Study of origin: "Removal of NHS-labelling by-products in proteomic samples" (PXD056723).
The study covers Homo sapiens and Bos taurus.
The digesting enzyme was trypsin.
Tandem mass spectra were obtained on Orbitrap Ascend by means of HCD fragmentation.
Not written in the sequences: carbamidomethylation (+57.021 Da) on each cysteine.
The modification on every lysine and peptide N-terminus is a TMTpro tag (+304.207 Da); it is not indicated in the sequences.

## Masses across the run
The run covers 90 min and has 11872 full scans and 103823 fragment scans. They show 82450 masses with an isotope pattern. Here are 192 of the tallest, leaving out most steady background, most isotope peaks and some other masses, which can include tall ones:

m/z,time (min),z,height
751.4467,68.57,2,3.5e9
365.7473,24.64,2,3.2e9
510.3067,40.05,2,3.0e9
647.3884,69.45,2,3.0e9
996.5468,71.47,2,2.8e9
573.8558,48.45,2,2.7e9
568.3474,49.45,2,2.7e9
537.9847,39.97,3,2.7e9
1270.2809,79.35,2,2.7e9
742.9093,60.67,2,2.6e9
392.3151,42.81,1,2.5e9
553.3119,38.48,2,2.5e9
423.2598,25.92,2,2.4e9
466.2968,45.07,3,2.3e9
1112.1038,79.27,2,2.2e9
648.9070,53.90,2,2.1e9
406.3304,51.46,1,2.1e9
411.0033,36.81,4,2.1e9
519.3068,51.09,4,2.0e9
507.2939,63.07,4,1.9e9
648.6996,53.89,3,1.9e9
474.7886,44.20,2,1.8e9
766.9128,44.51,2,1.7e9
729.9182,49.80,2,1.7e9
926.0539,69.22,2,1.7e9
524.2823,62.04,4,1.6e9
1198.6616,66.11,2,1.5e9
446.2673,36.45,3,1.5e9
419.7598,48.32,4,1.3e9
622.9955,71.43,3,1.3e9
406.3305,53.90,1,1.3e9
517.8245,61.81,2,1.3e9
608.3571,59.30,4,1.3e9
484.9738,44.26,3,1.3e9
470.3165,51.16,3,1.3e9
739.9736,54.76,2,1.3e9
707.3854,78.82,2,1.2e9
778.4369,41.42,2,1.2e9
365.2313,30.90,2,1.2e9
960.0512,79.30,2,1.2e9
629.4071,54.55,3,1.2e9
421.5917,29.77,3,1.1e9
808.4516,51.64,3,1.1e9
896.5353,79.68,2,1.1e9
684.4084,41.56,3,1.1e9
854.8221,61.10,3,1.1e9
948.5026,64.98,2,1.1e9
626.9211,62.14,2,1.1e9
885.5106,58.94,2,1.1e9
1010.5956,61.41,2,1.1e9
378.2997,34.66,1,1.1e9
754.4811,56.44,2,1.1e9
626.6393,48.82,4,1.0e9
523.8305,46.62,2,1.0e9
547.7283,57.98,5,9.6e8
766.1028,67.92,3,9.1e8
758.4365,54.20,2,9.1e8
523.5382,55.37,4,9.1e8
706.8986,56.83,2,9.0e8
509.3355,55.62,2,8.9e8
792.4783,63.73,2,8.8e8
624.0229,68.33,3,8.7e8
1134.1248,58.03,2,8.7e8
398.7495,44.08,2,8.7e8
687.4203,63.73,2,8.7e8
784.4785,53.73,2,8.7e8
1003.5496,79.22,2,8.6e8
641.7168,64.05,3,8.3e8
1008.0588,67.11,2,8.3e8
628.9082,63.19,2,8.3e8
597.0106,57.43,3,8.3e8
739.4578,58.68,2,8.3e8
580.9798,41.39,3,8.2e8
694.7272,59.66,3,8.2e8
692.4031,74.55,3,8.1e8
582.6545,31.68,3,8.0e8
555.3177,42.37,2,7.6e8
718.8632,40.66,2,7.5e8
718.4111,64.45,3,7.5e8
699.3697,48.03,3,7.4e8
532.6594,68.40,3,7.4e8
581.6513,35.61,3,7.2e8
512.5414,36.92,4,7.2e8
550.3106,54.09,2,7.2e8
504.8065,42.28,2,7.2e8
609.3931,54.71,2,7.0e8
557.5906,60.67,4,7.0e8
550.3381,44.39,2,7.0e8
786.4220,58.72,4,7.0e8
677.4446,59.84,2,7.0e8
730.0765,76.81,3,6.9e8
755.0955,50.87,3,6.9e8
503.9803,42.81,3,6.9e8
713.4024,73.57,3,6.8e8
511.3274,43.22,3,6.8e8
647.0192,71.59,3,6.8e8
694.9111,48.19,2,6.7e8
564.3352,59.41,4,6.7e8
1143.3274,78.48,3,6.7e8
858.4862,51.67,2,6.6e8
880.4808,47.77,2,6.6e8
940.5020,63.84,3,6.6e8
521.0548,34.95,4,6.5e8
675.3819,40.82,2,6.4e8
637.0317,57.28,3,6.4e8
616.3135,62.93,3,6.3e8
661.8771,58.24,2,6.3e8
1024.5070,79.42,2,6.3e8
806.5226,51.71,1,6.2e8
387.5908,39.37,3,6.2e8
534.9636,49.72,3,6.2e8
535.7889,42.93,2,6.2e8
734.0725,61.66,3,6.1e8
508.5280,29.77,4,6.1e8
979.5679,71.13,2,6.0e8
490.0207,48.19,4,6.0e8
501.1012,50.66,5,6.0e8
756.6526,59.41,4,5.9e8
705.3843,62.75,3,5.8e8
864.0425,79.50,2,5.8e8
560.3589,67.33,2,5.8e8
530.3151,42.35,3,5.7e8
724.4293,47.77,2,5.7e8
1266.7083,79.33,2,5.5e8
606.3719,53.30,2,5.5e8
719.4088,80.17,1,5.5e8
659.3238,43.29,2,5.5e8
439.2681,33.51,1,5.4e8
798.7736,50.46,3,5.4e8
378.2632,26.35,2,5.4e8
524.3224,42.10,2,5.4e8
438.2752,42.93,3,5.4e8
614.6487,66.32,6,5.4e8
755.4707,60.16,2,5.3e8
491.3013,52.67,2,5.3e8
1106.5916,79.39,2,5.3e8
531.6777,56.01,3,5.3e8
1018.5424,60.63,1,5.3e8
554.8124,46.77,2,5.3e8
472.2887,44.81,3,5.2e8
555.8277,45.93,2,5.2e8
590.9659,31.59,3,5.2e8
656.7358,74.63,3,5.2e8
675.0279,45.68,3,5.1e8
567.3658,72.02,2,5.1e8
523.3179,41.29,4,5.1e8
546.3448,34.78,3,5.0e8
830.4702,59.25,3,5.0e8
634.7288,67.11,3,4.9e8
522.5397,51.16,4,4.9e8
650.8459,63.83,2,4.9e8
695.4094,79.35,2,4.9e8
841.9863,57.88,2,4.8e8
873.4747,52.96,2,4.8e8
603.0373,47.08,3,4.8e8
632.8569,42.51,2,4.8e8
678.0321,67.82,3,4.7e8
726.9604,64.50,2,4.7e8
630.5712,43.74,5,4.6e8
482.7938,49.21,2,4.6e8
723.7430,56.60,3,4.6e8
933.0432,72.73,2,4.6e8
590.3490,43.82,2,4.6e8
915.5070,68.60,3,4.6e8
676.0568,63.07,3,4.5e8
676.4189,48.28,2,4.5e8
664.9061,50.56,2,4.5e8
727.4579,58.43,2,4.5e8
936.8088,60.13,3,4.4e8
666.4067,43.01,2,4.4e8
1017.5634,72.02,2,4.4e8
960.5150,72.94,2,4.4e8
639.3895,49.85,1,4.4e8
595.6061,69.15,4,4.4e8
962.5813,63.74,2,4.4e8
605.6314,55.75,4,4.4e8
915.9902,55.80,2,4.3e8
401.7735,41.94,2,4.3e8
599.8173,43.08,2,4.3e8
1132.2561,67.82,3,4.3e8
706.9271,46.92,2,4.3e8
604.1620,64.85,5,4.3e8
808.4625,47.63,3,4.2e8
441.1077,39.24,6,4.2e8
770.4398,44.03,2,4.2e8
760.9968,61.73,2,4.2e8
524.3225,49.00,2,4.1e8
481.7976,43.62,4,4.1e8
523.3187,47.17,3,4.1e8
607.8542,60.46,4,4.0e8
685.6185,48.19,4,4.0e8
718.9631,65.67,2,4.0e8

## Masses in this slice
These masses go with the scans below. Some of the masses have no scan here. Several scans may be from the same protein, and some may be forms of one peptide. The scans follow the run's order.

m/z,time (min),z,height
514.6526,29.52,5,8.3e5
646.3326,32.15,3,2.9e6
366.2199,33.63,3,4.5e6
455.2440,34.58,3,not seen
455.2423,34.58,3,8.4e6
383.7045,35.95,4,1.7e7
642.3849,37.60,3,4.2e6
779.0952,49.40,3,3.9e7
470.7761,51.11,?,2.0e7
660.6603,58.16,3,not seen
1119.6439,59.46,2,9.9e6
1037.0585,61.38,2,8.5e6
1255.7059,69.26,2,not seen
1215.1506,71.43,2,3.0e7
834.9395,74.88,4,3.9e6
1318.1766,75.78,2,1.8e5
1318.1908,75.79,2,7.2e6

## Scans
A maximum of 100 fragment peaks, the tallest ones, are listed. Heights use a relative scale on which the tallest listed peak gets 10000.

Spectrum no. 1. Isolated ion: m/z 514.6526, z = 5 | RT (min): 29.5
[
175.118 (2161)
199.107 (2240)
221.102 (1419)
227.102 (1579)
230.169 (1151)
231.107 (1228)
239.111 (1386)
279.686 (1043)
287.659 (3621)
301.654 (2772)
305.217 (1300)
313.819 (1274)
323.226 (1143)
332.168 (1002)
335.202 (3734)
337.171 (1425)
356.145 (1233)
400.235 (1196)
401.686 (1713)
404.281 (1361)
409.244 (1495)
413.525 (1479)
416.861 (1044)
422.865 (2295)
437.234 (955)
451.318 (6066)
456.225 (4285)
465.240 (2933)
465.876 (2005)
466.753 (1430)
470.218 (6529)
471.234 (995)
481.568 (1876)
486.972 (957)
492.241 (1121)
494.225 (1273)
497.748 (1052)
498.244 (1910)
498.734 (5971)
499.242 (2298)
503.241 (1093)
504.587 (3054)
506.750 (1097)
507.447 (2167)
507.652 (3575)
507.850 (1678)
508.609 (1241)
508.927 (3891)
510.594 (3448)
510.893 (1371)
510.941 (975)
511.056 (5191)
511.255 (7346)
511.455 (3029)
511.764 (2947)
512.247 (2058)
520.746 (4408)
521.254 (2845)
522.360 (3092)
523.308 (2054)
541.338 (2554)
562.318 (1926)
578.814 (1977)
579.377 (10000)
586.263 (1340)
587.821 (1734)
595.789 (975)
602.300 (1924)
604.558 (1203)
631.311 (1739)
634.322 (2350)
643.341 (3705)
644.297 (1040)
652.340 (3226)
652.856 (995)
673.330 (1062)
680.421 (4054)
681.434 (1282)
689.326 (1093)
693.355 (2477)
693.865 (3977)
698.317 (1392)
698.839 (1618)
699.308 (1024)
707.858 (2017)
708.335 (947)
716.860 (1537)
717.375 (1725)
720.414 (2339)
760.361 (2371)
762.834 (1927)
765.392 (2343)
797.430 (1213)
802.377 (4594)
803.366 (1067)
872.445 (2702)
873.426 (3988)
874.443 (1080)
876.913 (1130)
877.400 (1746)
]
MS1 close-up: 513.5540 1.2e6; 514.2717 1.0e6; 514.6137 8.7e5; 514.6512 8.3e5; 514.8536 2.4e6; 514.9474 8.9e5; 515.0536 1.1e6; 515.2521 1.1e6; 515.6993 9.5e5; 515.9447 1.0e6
Fragment matches: 199.107 = int(TP); 221.102 = int(HT-H2O); 227.102 = int(PE); 239.111 = int(HT); 301.654 = b2++; 313.819 = b5+++; 337.171 = b3++; 356.145 = int(PEE); 400.235 = y5-H2O++; 401.686 = b4++; 409.244 = y5++; 422.865 = b8+++; 451.318 = y1; 465.240 = b1; 465.876 = b9+++; 466.753 = y6++; 470.218 = b5++; 510.594 = y11+++; 511.056 = parent-H2O^5; 511.255 = parent-NH3^5; 511.455 = parent-NH3^5 M+1; 520.746 = b6++; 522.360 = y2; 523.308 = y7++; 578.814 = y8-H2O++; 579.377 = y3; 587.821 = y8++; 602.300 = b2; 643.341 = y9-H2O++; 652.340 = y9++; 673.330 = b3; 680.421 = y4; 698.317 = b9++; 707.858 = y10-H2O++; 708.335 = y10-NH3++; 716.860 = y10++; 762.834 = b10++; 765.392 = y11++; 802.377 = b4
Potential peptides:
1. CHAEHTPEEEIDHTGAK (almost certain)
Source protein: Heat shock 70 kDa protein 4L (HSPA4L, O95757)

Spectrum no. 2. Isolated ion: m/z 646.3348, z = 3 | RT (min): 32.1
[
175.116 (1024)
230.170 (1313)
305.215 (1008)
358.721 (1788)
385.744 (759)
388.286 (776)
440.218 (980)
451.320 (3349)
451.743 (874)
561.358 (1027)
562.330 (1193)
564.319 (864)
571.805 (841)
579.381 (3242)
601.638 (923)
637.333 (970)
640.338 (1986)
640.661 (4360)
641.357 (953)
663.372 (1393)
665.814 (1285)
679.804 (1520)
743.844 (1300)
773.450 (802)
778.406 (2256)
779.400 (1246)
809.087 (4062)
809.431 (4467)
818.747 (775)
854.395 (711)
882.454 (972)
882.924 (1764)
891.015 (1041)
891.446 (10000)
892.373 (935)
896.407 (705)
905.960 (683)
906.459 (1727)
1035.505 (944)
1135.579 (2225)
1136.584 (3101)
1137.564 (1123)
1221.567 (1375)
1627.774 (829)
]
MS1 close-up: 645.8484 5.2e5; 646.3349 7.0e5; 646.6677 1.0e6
Fragment matches: 305.215 = tag ion; 358.721 = y3++; 451.320 = y1; 564.319 = b2; 579.381 = y2; 640.338 = parent-H2O+++; 640.661 = parent-NH3+++; 663.372 = b3; 679.804 = b9++; 743.844 = b10++; 773.450 = y4; 778.406 = b4; 906.459 = b5; 1035.505 = b6; 1221.567 = b8
Potential peptides:
1. MQVDQEEGHQK (almost certain)
Source protein: Heat shock 70 kDa protein 4L (HSPA4L, O95757)

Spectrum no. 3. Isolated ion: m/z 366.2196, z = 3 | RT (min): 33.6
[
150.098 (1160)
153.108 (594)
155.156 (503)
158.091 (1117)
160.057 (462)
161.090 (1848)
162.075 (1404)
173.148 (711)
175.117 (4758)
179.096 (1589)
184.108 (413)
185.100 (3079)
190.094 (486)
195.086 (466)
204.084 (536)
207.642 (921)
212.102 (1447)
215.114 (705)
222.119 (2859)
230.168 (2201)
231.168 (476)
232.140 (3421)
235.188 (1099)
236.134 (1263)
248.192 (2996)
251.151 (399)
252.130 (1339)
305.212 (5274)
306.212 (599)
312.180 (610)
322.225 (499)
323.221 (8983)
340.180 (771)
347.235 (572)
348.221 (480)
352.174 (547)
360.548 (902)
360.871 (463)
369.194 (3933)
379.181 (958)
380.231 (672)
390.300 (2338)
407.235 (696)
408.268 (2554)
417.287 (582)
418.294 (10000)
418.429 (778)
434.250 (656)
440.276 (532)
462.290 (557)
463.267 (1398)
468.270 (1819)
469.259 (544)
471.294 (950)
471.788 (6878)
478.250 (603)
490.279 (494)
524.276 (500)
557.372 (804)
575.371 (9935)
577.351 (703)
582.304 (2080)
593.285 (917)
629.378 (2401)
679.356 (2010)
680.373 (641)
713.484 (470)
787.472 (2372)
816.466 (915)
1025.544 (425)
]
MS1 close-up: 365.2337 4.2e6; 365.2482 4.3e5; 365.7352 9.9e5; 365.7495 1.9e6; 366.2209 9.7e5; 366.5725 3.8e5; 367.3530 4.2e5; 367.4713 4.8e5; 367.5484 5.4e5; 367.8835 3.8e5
Fragment matches: 158.091 = y1-NH3; 175.117 = y1; 185.100 = y3++; 215.114 = y2-NH3; 232.140 = y2; 305.212 = tag ion; 340.180 = y6++; 352.174 = y3-NH3; 360.548 = parent-NH3+++; 369.194 = y3; 390.300 = a1; 418.294 = b1; 468.270 = y4; 582.304 = y5; 629.378 = b3; 679.356 = y6
Potential peptides:
1. LPNVHGR (almost certain)
Source protein: Aminoacyl tRNA synthase complex-interacting multifunctional protein 2 (AIMP2, Q13155)

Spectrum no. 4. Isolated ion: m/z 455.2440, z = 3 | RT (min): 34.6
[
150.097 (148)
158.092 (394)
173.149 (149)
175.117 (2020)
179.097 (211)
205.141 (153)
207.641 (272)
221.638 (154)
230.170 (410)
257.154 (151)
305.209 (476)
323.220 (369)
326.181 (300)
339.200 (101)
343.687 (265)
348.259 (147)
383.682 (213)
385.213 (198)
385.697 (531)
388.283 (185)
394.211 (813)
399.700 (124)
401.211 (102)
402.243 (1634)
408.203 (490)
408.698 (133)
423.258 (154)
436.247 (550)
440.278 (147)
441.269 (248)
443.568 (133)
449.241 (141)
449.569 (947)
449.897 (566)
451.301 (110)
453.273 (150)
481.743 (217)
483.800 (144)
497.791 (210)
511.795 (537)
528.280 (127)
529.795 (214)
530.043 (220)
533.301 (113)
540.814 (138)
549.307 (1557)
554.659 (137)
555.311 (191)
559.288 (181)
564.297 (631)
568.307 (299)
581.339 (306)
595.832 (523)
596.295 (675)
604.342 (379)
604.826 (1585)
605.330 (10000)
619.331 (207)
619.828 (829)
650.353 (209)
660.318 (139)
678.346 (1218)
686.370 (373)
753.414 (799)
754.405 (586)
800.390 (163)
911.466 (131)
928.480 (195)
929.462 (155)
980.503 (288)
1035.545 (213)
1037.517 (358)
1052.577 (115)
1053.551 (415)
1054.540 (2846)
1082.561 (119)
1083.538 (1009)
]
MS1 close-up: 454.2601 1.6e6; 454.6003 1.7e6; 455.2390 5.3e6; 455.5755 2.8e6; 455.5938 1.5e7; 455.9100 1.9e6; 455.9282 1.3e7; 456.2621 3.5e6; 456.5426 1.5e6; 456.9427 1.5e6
Fragment matches: 158.092 = y1-NH3; 175.117 = y1; 257.154 = y2-NH3; 305.209 = tag ion; 343.687 = y6++; 385.213 = y4-NH3; 399.700 = b4-NH3++; 402.243 = y4; 408.203 = b4++; 436.247 = b1; 449.241 = parent-H2O+++; 449.569 = parent-NH3+++; 481.743 = b5++; 549.307 = y5; 564.297 = b2; 650.353 = a3; 678.346 = b3; 686.370 = y6; 928.480 = y8
Potential peptides:
1. MQNHFGAVR (almost certain)
Source protein: Nucleoporin p54 (NUP54, Q7Z3B4)

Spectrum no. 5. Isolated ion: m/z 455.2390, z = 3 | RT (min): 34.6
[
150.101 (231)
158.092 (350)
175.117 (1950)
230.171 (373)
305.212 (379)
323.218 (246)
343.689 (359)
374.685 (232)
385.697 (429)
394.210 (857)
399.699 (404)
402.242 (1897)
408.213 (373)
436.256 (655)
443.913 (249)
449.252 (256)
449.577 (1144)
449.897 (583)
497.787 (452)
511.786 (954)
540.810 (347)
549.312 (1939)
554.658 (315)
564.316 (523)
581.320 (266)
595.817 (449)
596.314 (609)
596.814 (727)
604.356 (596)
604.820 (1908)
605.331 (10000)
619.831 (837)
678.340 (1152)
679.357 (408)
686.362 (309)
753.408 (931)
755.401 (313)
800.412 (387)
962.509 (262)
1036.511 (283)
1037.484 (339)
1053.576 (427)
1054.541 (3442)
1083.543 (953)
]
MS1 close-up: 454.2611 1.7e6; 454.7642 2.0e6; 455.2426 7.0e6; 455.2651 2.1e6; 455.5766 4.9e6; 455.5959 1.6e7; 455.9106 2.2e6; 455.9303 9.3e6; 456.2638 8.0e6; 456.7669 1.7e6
The same precursor as scan 4 and at about the same time. Recurring here: that scan's b1, b4++, y1, y4, y5, y6 and y6++.
Fragment matches: 158.092 = y1-NH3; 175.117 = y1; 305.212 = tag ion; 343.689 = y6++; 399.699 = b4-NH3++; 402.242 = y4; 408.213 = b4++; 436.256 = b1; 449.577 = parent-NH3+++; 549.312 = y5; 564.316 = b2; 686.362 = y6; 800.412 = y7
Potential peptides:
1. MQNHFGAVR (almost certain)
Source protein: Nucleoporin p54 (NUP54, Q7Z3B4)

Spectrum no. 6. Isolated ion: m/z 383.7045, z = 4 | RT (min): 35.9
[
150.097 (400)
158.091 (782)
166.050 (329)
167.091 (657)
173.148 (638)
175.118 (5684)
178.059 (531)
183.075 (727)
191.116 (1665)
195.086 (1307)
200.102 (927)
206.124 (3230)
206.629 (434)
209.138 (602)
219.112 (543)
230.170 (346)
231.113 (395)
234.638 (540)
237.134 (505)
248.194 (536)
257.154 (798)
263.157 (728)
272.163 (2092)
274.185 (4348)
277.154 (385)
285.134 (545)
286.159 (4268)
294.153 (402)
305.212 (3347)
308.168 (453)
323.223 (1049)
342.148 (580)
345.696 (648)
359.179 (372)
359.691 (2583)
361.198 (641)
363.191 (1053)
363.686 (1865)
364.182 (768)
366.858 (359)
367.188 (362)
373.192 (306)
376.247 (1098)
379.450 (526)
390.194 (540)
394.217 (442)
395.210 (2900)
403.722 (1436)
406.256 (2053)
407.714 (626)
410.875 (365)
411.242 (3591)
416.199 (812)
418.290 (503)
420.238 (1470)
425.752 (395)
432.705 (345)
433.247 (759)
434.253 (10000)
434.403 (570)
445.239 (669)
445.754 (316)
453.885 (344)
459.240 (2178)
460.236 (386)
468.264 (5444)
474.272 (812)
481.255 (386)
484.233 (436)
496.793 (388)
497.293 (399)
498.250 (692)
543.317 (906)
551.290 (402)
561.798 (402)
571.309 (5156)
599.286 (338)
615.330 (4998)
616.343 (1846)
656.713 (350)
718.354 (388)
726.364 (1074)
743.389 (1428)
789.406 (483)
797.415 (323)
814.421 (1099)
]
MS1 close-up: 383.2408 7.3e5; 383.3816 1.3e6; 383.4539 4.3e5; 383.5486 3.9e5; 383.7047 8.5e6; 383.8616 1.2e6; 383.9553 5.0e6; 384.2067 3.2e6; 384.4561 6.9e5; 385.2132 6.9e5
Fragment matches: 158.091 = y1-NH3; 167.091 = int(GH-CO); 175.118 = y1; 191.116 = int(FA-CO); 195.086 = int(GH); 200.102 = int(AQ); 206.124 = y3++; 206.629 = y3++ M+1; 209.138 = int(HV-CO); 219.112 = int(FA); 234.638 = y4++; 237.134 = int(HV); 257.154 = y2-NH3; 274.185 = y2; 277.154 = b2-H2O++; 285.134 = int(HF); 286.159 = b2++; 294.153 = int(GHV); 305.212 = tag ion; 308.168 = y5++; 359.691 = b3++; 363.686 = y6-NH3++; 366.858 = y9+++; 367.188 = y9+++ M+1; 379.450 = parent-NH3++++; 394.217 = y3-NH3; 395.210 = b4++; 406.256 = a1; 407.714 = y7++; 411.242 = y3; 434.253 = b1; 459.240 = b5++; 468.264 = y4; 481.255 = y8++; 543.317 = a2; 571.309 = b2; 615.330 = y5; 726.364 = y6-NH3; 743.389 = y6; 789.406 = b4; 814.421 = y7
Potential peptides:
1. EHFAQFGHVR (almost certain)
Source protein: SRA stem-loop-interacting RNA-binding protein, mitochondrial (SLIRP, Q9GZT3)

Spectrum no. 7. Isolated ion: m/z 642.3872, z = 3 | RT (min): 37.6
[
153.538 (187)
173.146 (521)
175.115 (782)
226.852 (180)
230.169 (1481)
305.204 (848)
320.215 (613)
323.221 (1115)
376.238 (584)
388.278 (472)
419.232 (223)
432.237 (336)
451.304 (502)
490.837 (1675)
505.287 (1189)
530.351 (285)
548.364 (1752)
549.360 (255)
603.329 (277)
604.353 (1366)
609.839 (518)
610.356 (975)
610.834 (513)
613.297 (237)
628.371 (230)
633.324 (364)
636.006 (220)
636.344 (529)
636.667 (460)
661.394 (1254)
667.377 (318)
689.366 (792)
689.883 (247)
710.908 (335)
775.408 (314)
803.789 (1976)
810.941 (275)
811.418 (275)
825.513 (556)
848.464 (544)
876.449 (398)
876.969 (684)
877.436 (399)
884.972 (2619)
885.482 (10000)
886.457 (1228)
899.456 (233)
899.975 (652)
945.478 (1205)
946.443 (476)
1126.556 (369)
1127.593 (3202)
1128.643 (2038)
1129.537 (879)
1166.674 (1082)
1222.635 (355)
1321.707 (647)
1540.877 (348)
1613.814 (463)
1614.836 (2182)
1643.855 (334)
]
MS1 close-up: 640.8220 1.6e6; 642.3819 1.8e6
Fragment matches: 490.837 = y3++; 505.287 = b2; 548.364 = y2; 604.353 = b3; 661.394 = y6++; 945.478 = b6
Potential peptides:
1. AEVPEDKPK (almost certain)
Source protein: Heat shock 70 kDa protein 4L (HSPA4L, O95757)

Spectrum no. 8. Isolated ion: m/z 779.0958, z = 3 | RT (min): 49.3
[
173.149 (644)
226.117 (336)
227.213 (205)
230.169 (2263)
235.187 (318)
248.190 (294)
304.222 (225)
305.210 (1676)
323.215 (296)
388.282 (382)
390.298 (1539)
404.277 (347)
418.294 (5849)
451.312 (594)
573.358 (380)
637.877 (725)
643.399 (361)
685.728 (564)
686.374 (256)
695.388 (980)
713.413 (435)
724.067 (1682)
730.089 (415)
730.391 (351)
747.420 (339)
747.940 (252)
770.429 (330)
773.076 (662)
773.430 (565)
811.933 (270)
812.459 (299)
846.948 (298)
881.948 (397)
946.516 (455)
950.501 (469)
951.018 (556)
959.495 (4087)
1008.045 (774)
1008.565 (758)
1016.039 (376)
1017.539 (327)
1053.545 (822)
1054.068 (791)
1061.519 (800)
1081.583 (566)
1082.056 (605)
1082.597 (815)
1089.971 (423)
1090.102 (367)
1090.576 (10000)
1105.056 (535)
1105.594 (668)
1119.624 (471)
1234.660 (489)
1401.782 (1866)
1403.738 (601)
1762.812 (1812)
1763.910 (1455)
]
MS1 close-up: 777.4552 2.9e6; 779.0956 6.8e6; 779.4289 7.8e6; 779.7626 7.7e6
Fragment matches: 305.210 = tag ion; 390.298 = a1; 418.294 = b1; 573.358 = y4++; 637.877 = y5++; 643.399 = b3; 686.374 = y6-H2O++; 695.388 = y6++; 713.413 = y3; 773.430 = parent-NH3+++; 811.933 = b9++; 846.948 = y9++; 946.516 = b6; 950.501 = y11-H2O++; 959.495 = y11++; 1061.519 = b7
Potential peptides:
1. LPQTSDDEKKDF (almost certain)
Source protein: SRA stem-loop-interacting RNA-binding protein, mitochondrial (SLIRP, Q9GZT3)

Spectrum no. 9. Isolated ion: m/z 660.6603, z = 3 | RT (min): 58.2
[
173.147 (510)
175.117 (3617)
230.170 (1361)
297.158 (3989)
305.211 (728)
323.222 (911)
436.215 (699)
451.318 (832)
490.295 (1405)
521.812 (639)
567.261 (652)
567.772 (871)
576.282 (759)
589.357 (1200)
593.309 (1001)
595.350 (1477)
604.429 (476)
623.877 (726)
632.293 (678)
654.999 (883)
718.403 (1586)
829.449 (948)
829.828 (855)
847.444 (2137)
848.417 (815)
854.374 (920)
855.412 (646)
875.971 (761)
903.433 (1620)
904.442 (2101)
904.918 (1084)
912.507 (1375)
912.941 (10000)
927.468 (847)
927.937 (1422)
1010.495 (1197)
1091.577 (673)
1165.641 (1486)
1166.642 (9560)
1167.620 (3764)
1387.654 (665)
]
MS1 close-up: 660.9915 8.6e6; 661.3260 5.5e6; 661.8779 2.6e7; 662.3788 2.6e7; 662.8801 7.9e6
Fragment matches: 175.117 = y1; 297.158 = y4++; 305.211 = tag ion; 436.215 = y6++; 490.295 = b2; 567.261 = y8++; 576.282 = y4-NH3; 589.357 = b3; 593.309 = y4; 654.999 = parent-NH3+++; 718.403 = b4; 829.449 = b5-H2O; 847.444 = b5; 854.374 = y6-NH3; 903.433 = b12++; 1010.495 = b6; 1091.577 = b7-H2O; 1387.654 = b9
Potential peptides:
1. NAVEEYVYDFRDR (almost certain)
Source protein: Heat shock 70 kDa protein 4L (HSPA4L, O95757)

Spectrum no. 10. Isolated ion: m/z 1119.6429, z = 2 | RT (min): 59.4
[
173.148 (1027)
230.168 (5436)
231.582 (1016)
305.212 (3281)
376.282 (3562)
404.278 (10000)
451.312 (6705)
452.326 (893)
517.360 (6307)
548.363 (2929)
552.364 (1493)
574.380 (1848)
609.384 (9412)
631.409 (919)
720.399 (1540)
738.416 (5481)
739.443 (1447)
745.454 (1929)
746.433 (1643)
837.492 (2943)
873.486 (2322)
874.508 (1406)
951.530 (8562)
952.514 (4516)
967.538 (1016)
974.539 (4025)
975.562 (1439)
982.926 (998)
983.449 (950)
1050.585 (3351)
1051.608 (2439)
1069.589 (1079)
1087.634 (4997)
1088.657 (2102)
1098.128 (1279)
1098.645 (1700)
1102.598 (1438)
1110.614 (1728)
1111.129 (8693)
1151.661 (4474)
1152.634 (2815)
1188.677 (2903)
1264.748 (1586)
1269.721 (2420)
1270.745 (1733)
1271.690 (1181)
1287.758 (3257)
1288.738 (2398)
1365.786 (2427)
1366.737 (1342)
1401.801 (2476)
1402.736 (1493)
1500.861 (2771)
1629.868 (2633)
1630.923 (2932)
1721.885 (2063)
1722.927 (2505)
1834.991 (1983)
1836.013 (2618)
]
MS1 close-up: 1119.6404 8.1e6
Fragment matches: 305.212 = tag ion; 376.282 = a1; 404.278 = b1; 451.312 = y1; 517.360 = b2; 552.364 = y2; 574.380 = b3; 609.384 = y3; 631.409 = b4; 738.416 = y11-H2O++; 745.454 = b5; 837.492 = y5; 951.530 = y6; 974.539 = b7; 1050.585 = y7; 1087.634 = b8; 1111.129 = parent-NH3++; 1151.661 = y8; 1188.677 = b9; 1264.748 = y9; 1269.721 = b10-H2O; 1270.745 = b10-NH3; 1287.758 = b10; 1365.786 = y10; 1401.801 = b11; 1500.861 = b12; 1629.868 = b13; 1834.991 = y15
Potential peptides:
1. VLGGNQTLTVNVEGTK (almost certain)
Source protein: Nucleoporin p54 (NUP54, Q7Z3B4)

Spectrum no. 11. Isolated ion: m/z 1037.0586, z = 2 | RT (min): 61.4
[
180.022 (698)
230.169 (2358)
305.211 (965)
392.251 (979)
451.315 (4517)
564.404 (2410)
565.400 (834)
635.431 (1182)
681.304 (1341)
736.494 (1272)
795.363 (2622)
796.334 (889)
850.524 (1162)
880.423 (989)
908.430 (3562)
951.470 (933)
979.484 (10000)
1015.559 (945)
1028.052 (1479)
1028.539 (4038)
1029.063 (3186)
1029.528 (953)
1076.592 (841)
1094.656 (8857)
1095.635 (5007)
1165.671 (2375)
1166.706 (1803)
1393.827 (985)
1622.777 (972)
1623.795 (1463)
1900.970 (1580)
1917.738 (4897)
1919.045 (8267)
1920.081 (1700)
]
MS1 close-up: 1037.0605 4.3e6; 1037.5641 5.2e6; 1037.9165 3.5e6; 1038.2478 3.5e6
Fragment matches: 392.251 = b1; 451.315 = y1; 564.404 = y2; 635.431 = y3; 736.494 = y4; 795.363 = b4; 850.524 = y5; 908.430 = b5; 979.484 = b6; 1028.052 = parent-H2O++; 1028.539 = parent-NH3++; 1094.656 = y7; 1165.671 = y8
Potential peptides:
1. SCENLAPFNTALK (almost certain)
Source protein: Aminoacyl tRNA synthase complex-interacting multifunctional protein 2 (AIMP2, Q13155)

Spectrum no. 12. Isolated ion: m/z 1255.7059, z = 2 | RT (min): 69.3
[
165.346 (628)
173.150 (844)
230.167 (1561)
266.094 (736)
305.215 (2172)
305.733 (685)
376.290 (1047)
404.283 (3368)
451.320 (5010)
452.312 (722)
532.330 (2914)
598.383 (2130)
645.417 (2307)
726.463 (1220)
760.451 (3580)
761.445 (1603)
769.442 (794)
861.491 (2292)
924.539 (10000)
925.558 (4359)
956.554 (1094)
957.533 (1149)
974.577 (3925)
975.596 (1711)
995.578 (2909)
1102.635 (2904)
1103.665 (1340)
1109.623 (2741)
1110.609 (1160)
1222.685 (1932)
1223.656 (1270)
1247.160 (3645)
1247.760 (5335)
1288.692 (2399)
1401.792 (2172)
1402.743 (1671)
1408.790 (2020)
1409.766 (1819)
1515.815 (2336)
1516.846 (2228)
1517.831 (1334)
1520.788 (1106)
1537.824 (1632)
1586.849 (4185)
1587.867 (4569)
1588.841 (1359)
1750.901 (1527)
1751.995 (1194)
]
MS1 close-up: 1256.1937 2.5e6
Fragment matches: 305.215 = tag ion; 376.290 = a1; 404.283 = b1; 451.320 = y1; 532.330 = b2; 598.383 = y2; 645.417 = b3; 760.451 = b4; 861.491 = b5; 924.539 = y5; 956.554 = b6-H2O; 957.533 = b6-NH3; 974.577 = b6; 995.578 = y6; 1102.635 = b7; 1109.623 = y7; 1222.685 = y8; 1288.692 = b9; 1401.792 = b10; 1408.790 = y10; 1515.815 = b11; 1586.849 = b12
Potential peptides:
1. VQLDTIQGELNAPTQFK (almost certain)
Source protein: Nucleoporin p54 (NUP54, Q7Z3B4)

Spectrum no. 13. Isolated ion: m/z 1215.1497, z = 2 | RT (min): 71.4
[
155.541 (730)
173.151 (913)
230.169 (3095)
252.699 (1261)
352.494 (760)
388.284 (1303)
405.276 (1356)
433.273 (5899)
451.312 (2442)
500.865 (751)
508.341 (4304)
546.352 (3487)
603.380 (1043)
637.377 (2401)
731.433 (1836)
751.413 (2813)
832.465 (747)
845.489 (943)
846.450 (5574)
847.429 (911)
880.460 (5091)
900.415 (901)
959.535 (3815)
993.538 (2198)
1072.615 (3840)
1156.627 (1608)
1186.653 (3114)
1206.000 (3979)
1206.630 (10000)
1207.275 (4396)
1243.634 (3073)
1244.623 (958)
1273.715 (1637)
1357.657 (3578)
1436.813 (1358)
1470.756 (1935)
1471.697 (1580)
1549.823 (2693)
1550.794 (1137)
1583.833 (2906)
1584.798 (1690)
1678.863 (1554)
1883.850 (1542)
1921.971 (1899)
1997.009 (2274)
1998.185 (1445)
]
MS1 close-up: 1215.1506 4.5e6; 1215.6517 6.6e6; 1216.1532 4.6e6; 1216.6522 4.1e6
Fragment matches: 405.276 = a1; 433.273 = b1; 451.312 = y1; 508.341 = y2; 546.352 = b2; 603.380 = b3; 637.377 = y3; 731.433 = b4; 751.413 = y4; 846.450 = b5; 880.460 = y5; 959.535 = b6; 993.538 = y6; 1072.615 = b7; 1156.627 = y7; 1186.653 = b8; 1206.630 = parent-NH3++; 1243.634 = y8; 1273.715 = b9; 1357.657 = y9; 1470.756 = y10; 1549.823 = b11; 1583.833 = y11; 1678.863 = b12; 1921.971 = b14; 1997.009 = y15
Potential peptides:
1. QLGQDLLNSYIENEGK (almost certain)
Source protein: Heat shock 70 kDa protein 4L (HSPA4L, O95757)

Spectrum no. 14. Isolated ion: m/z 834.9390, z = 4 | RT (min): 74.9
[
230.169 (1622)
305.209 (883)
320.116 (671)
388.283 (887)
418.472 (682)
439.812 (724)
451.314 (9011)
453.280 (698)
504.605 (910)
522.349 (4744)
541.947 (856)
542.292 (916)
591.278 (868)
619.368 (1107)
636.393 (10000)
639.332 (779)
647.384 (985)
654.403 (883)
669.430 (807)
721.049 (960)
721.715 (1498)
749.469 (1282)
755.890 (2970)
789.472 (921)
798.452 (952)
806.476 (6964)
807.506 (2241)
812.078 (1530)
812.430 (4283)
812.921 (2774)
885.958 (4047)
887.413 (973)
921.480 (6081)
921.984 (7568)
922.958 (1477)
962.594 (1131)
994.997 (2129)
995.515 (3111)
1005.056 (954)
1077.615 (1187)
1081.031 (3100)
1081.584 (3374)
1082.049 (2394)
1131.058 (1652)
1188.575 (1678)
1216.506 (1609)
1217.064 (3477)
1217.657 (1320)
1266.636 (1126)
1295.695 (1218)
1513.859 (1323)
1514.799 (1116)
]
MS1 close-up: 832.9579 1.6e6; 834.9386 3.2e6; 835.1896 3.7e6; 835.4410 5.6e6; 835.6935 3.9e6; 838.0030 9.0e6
Fragment matches: 305.209 = tag ion; 451.314 = y1; 453.280 = y6++; 522.349 = y2; 541.947 = b12+++; 619.368 = y3-NH3; 636.393 = y3; 749.469 = y4; 755.890 = b11++; 789.472 = y5-NH3; 812.430 = b12++; 885.958 = b13++; 921.480 = b14++; 921.984 = b14++ M+1; 962.594 = y7; 994.997 = b15++; 1077.615 = y8; 1081.031 = b17++
Potential peptides:
1. HLVGGERDPMNLFAFGDVDGVGINAK (highly likely)
Source protein: NHL repeat-containing protein 2 (NHLRC2, Q8NBF2)

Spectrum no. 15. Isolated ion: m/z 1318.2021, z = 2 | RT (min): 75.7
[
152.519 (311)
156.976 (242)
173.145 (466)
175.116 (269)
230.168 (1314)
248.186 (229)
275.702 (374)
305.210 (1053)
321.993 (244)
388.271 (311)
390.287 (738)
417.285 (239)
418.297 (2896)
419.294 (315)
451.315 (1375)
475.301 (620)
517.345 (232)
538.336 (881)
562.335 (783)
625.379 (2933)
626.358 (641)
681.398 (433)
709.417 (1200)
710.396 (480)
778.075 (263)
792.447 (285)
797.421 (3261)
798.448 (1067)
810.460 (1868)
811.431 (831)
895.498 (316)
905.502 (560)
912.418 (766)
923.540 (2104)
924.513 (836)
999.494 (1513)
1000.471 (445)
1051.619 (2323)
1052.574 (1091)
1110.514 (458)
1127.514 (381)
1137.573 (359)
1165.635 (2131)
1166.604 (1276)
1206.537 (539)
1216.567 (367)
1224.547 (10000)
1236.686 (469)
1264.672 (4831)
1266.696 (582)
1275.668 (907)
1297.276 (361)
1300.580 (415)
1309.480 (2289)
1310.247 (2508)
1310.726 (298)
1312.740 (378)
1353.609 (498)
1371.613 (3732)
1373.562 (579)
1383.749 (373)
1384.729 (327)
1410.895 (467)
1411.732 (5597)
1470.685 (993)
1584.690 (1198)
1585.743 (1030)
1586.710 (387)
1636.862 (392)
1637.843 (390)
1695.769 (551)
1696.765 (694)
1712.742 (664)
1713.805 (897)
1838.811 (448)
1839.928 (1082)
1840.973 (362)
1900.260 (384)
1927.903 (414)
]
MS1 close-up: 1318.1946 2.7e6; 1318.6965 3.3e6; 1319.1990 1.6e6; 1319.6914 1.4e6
Fragment matches: 305.210 = tag ion; 418.297 = b1; 451.315 = y1; 625.379 = y3; 709.417 = b4; 792.447 = b5-H2O; 797.421 = y5; 810.460 = b5; 923.540 = b6; 999.494 = y7; 1051.619 = b7; 1110.514 = y8-NH3; 1165.635 = b8; 1636.862 = b12; 1695.769 = y13-NH3; 1696.765 = y13-NH3 M+1
Potential peptides:
1. IGSFTIQNVFPQSDGDSSK (highly likely)
Source protein: Heat shock 70 kDa protein 4L (HSPA4L, O95757)

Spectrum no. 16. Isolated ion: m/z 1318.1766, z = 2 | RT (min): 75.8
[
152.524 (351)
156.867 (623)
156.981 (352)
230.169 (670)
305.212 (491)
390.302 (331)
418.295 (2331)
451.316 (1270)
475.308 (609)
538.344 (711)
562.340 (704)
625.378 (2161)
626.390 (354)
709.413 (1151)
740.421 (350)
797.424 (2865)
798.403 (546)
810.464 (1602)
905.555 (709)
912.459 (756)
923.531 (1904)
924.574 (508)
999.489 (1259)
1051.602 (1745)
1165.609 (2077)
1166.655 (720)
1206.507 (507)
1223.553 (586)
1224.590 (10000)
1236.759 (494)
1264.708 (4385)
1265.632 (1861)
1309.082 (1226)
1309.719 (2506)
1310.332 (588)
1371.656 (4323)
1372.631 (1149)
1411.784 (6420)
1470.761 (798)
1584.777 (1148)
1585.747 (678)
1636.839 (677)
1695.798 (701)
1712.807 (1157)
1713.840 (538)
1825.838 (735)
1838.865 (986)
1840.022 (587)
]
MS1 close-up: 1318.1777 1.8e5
The same precursor as scan 15 and at about the same time. Shared peaks include scan 15's b4, b5, b6, b7, y1, y3, y5 and y7.
Fragment matches: 305.212 = tag ion; 390.302 = a1; 418.295 = b1; 451.316 = y1; 475.308 = b2; 538.344 = y2; 562.340 = b3; 625.378 = y3; 709.413 = b4; 797.424 = y5; 810.464 = b5; 912.459 = y6; 923.531 = b6; 999.489 = y7; 1051.602 = b7; 1224.590 = y9; 1264.708 = b9; 1371.656 = y10; 1411.784 = b10; 1584.777 = y12; 1695.798 = y13-NH3; 1712.807 = y13
Potential peptides:
1. IGSFTIQNVFPQSDGDSSK (almost certain)
Source protein: Heat shock 70 kDa protein 4L (HSPA4L, O95757)

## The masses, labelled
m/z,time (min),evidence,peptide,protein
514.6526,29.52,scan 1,CHAEHTPEEEIDHTGAK,HSPA4L
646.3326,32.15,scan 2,MQVDQEEGHQK,HSPA4L
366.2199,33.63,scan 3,LPNVHGR,AIMP2
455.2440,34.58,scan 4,MQNHFGAVR,NUP54
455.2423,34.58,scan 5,MQNHFGAVR,NUP54
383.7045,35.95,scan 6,EHFAQFGHVR,SLIRP
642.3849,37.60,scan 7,AEVPEDKPK,HSPA4L
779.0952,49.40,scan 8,LPQTSDDEKKDF,SLIRP
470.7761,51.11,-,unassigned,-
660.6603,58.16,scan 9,NAVEEYVYDFRDR,HSPA4L
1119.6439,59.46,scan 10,VLGGNQTLTVNVEGTK,NUP54
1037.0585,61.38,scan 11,SCENLAPFNTALK,AIMP2
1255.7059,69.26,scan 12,VQLDTIQGELNAPTQFK,NUP54
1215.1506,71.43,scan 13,QLGQDLLNSYIENEGK,HSPA4L
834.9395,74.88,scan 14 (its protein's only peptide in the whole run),HLVGGERDPMNLFAFGDVDGVGINAK,NHLRC2 (rests on one peptide)
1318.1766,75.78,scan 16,IGSFTIQNVFPQSDGDSSK,HSPA4L
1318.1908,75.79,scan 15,IGSFTIQNVFPQSDGDSSK,HSPA4L

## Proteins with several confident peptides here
- Scans 1, 2, 7, 9, 13, 15 and 16: 6 peptides of Heat shock 70 kDa protein 4L (HSPA4L, O95757). These scans cover residues 459-477, 529-556, 591-606, 622-634 and 793-801 of its 839 residues.
- Scans 3 and 11: 2 peptides of Aminoacyl tRNA synthase complex-interacting multifunctional protein 2 (AIMP2, Q13155). These scans cover residues 27-33 and 305-317 of its 320 residues.
- Scans 4, 5, 10 and 12: 3 peptides of Nucleoporin p54 (NUP54, Q7Z3B4). These scans cover residues 216-231, 412-428 and 440-448 of its 507 residues.
- Scans 6 and 8: 2 peptides of SRA stem-loop-interacting RNA-binding protein, mitochondrial (SLIRP, Q9GZT3). These scans cover residues 37-46 and 98-109 of its 109 residues.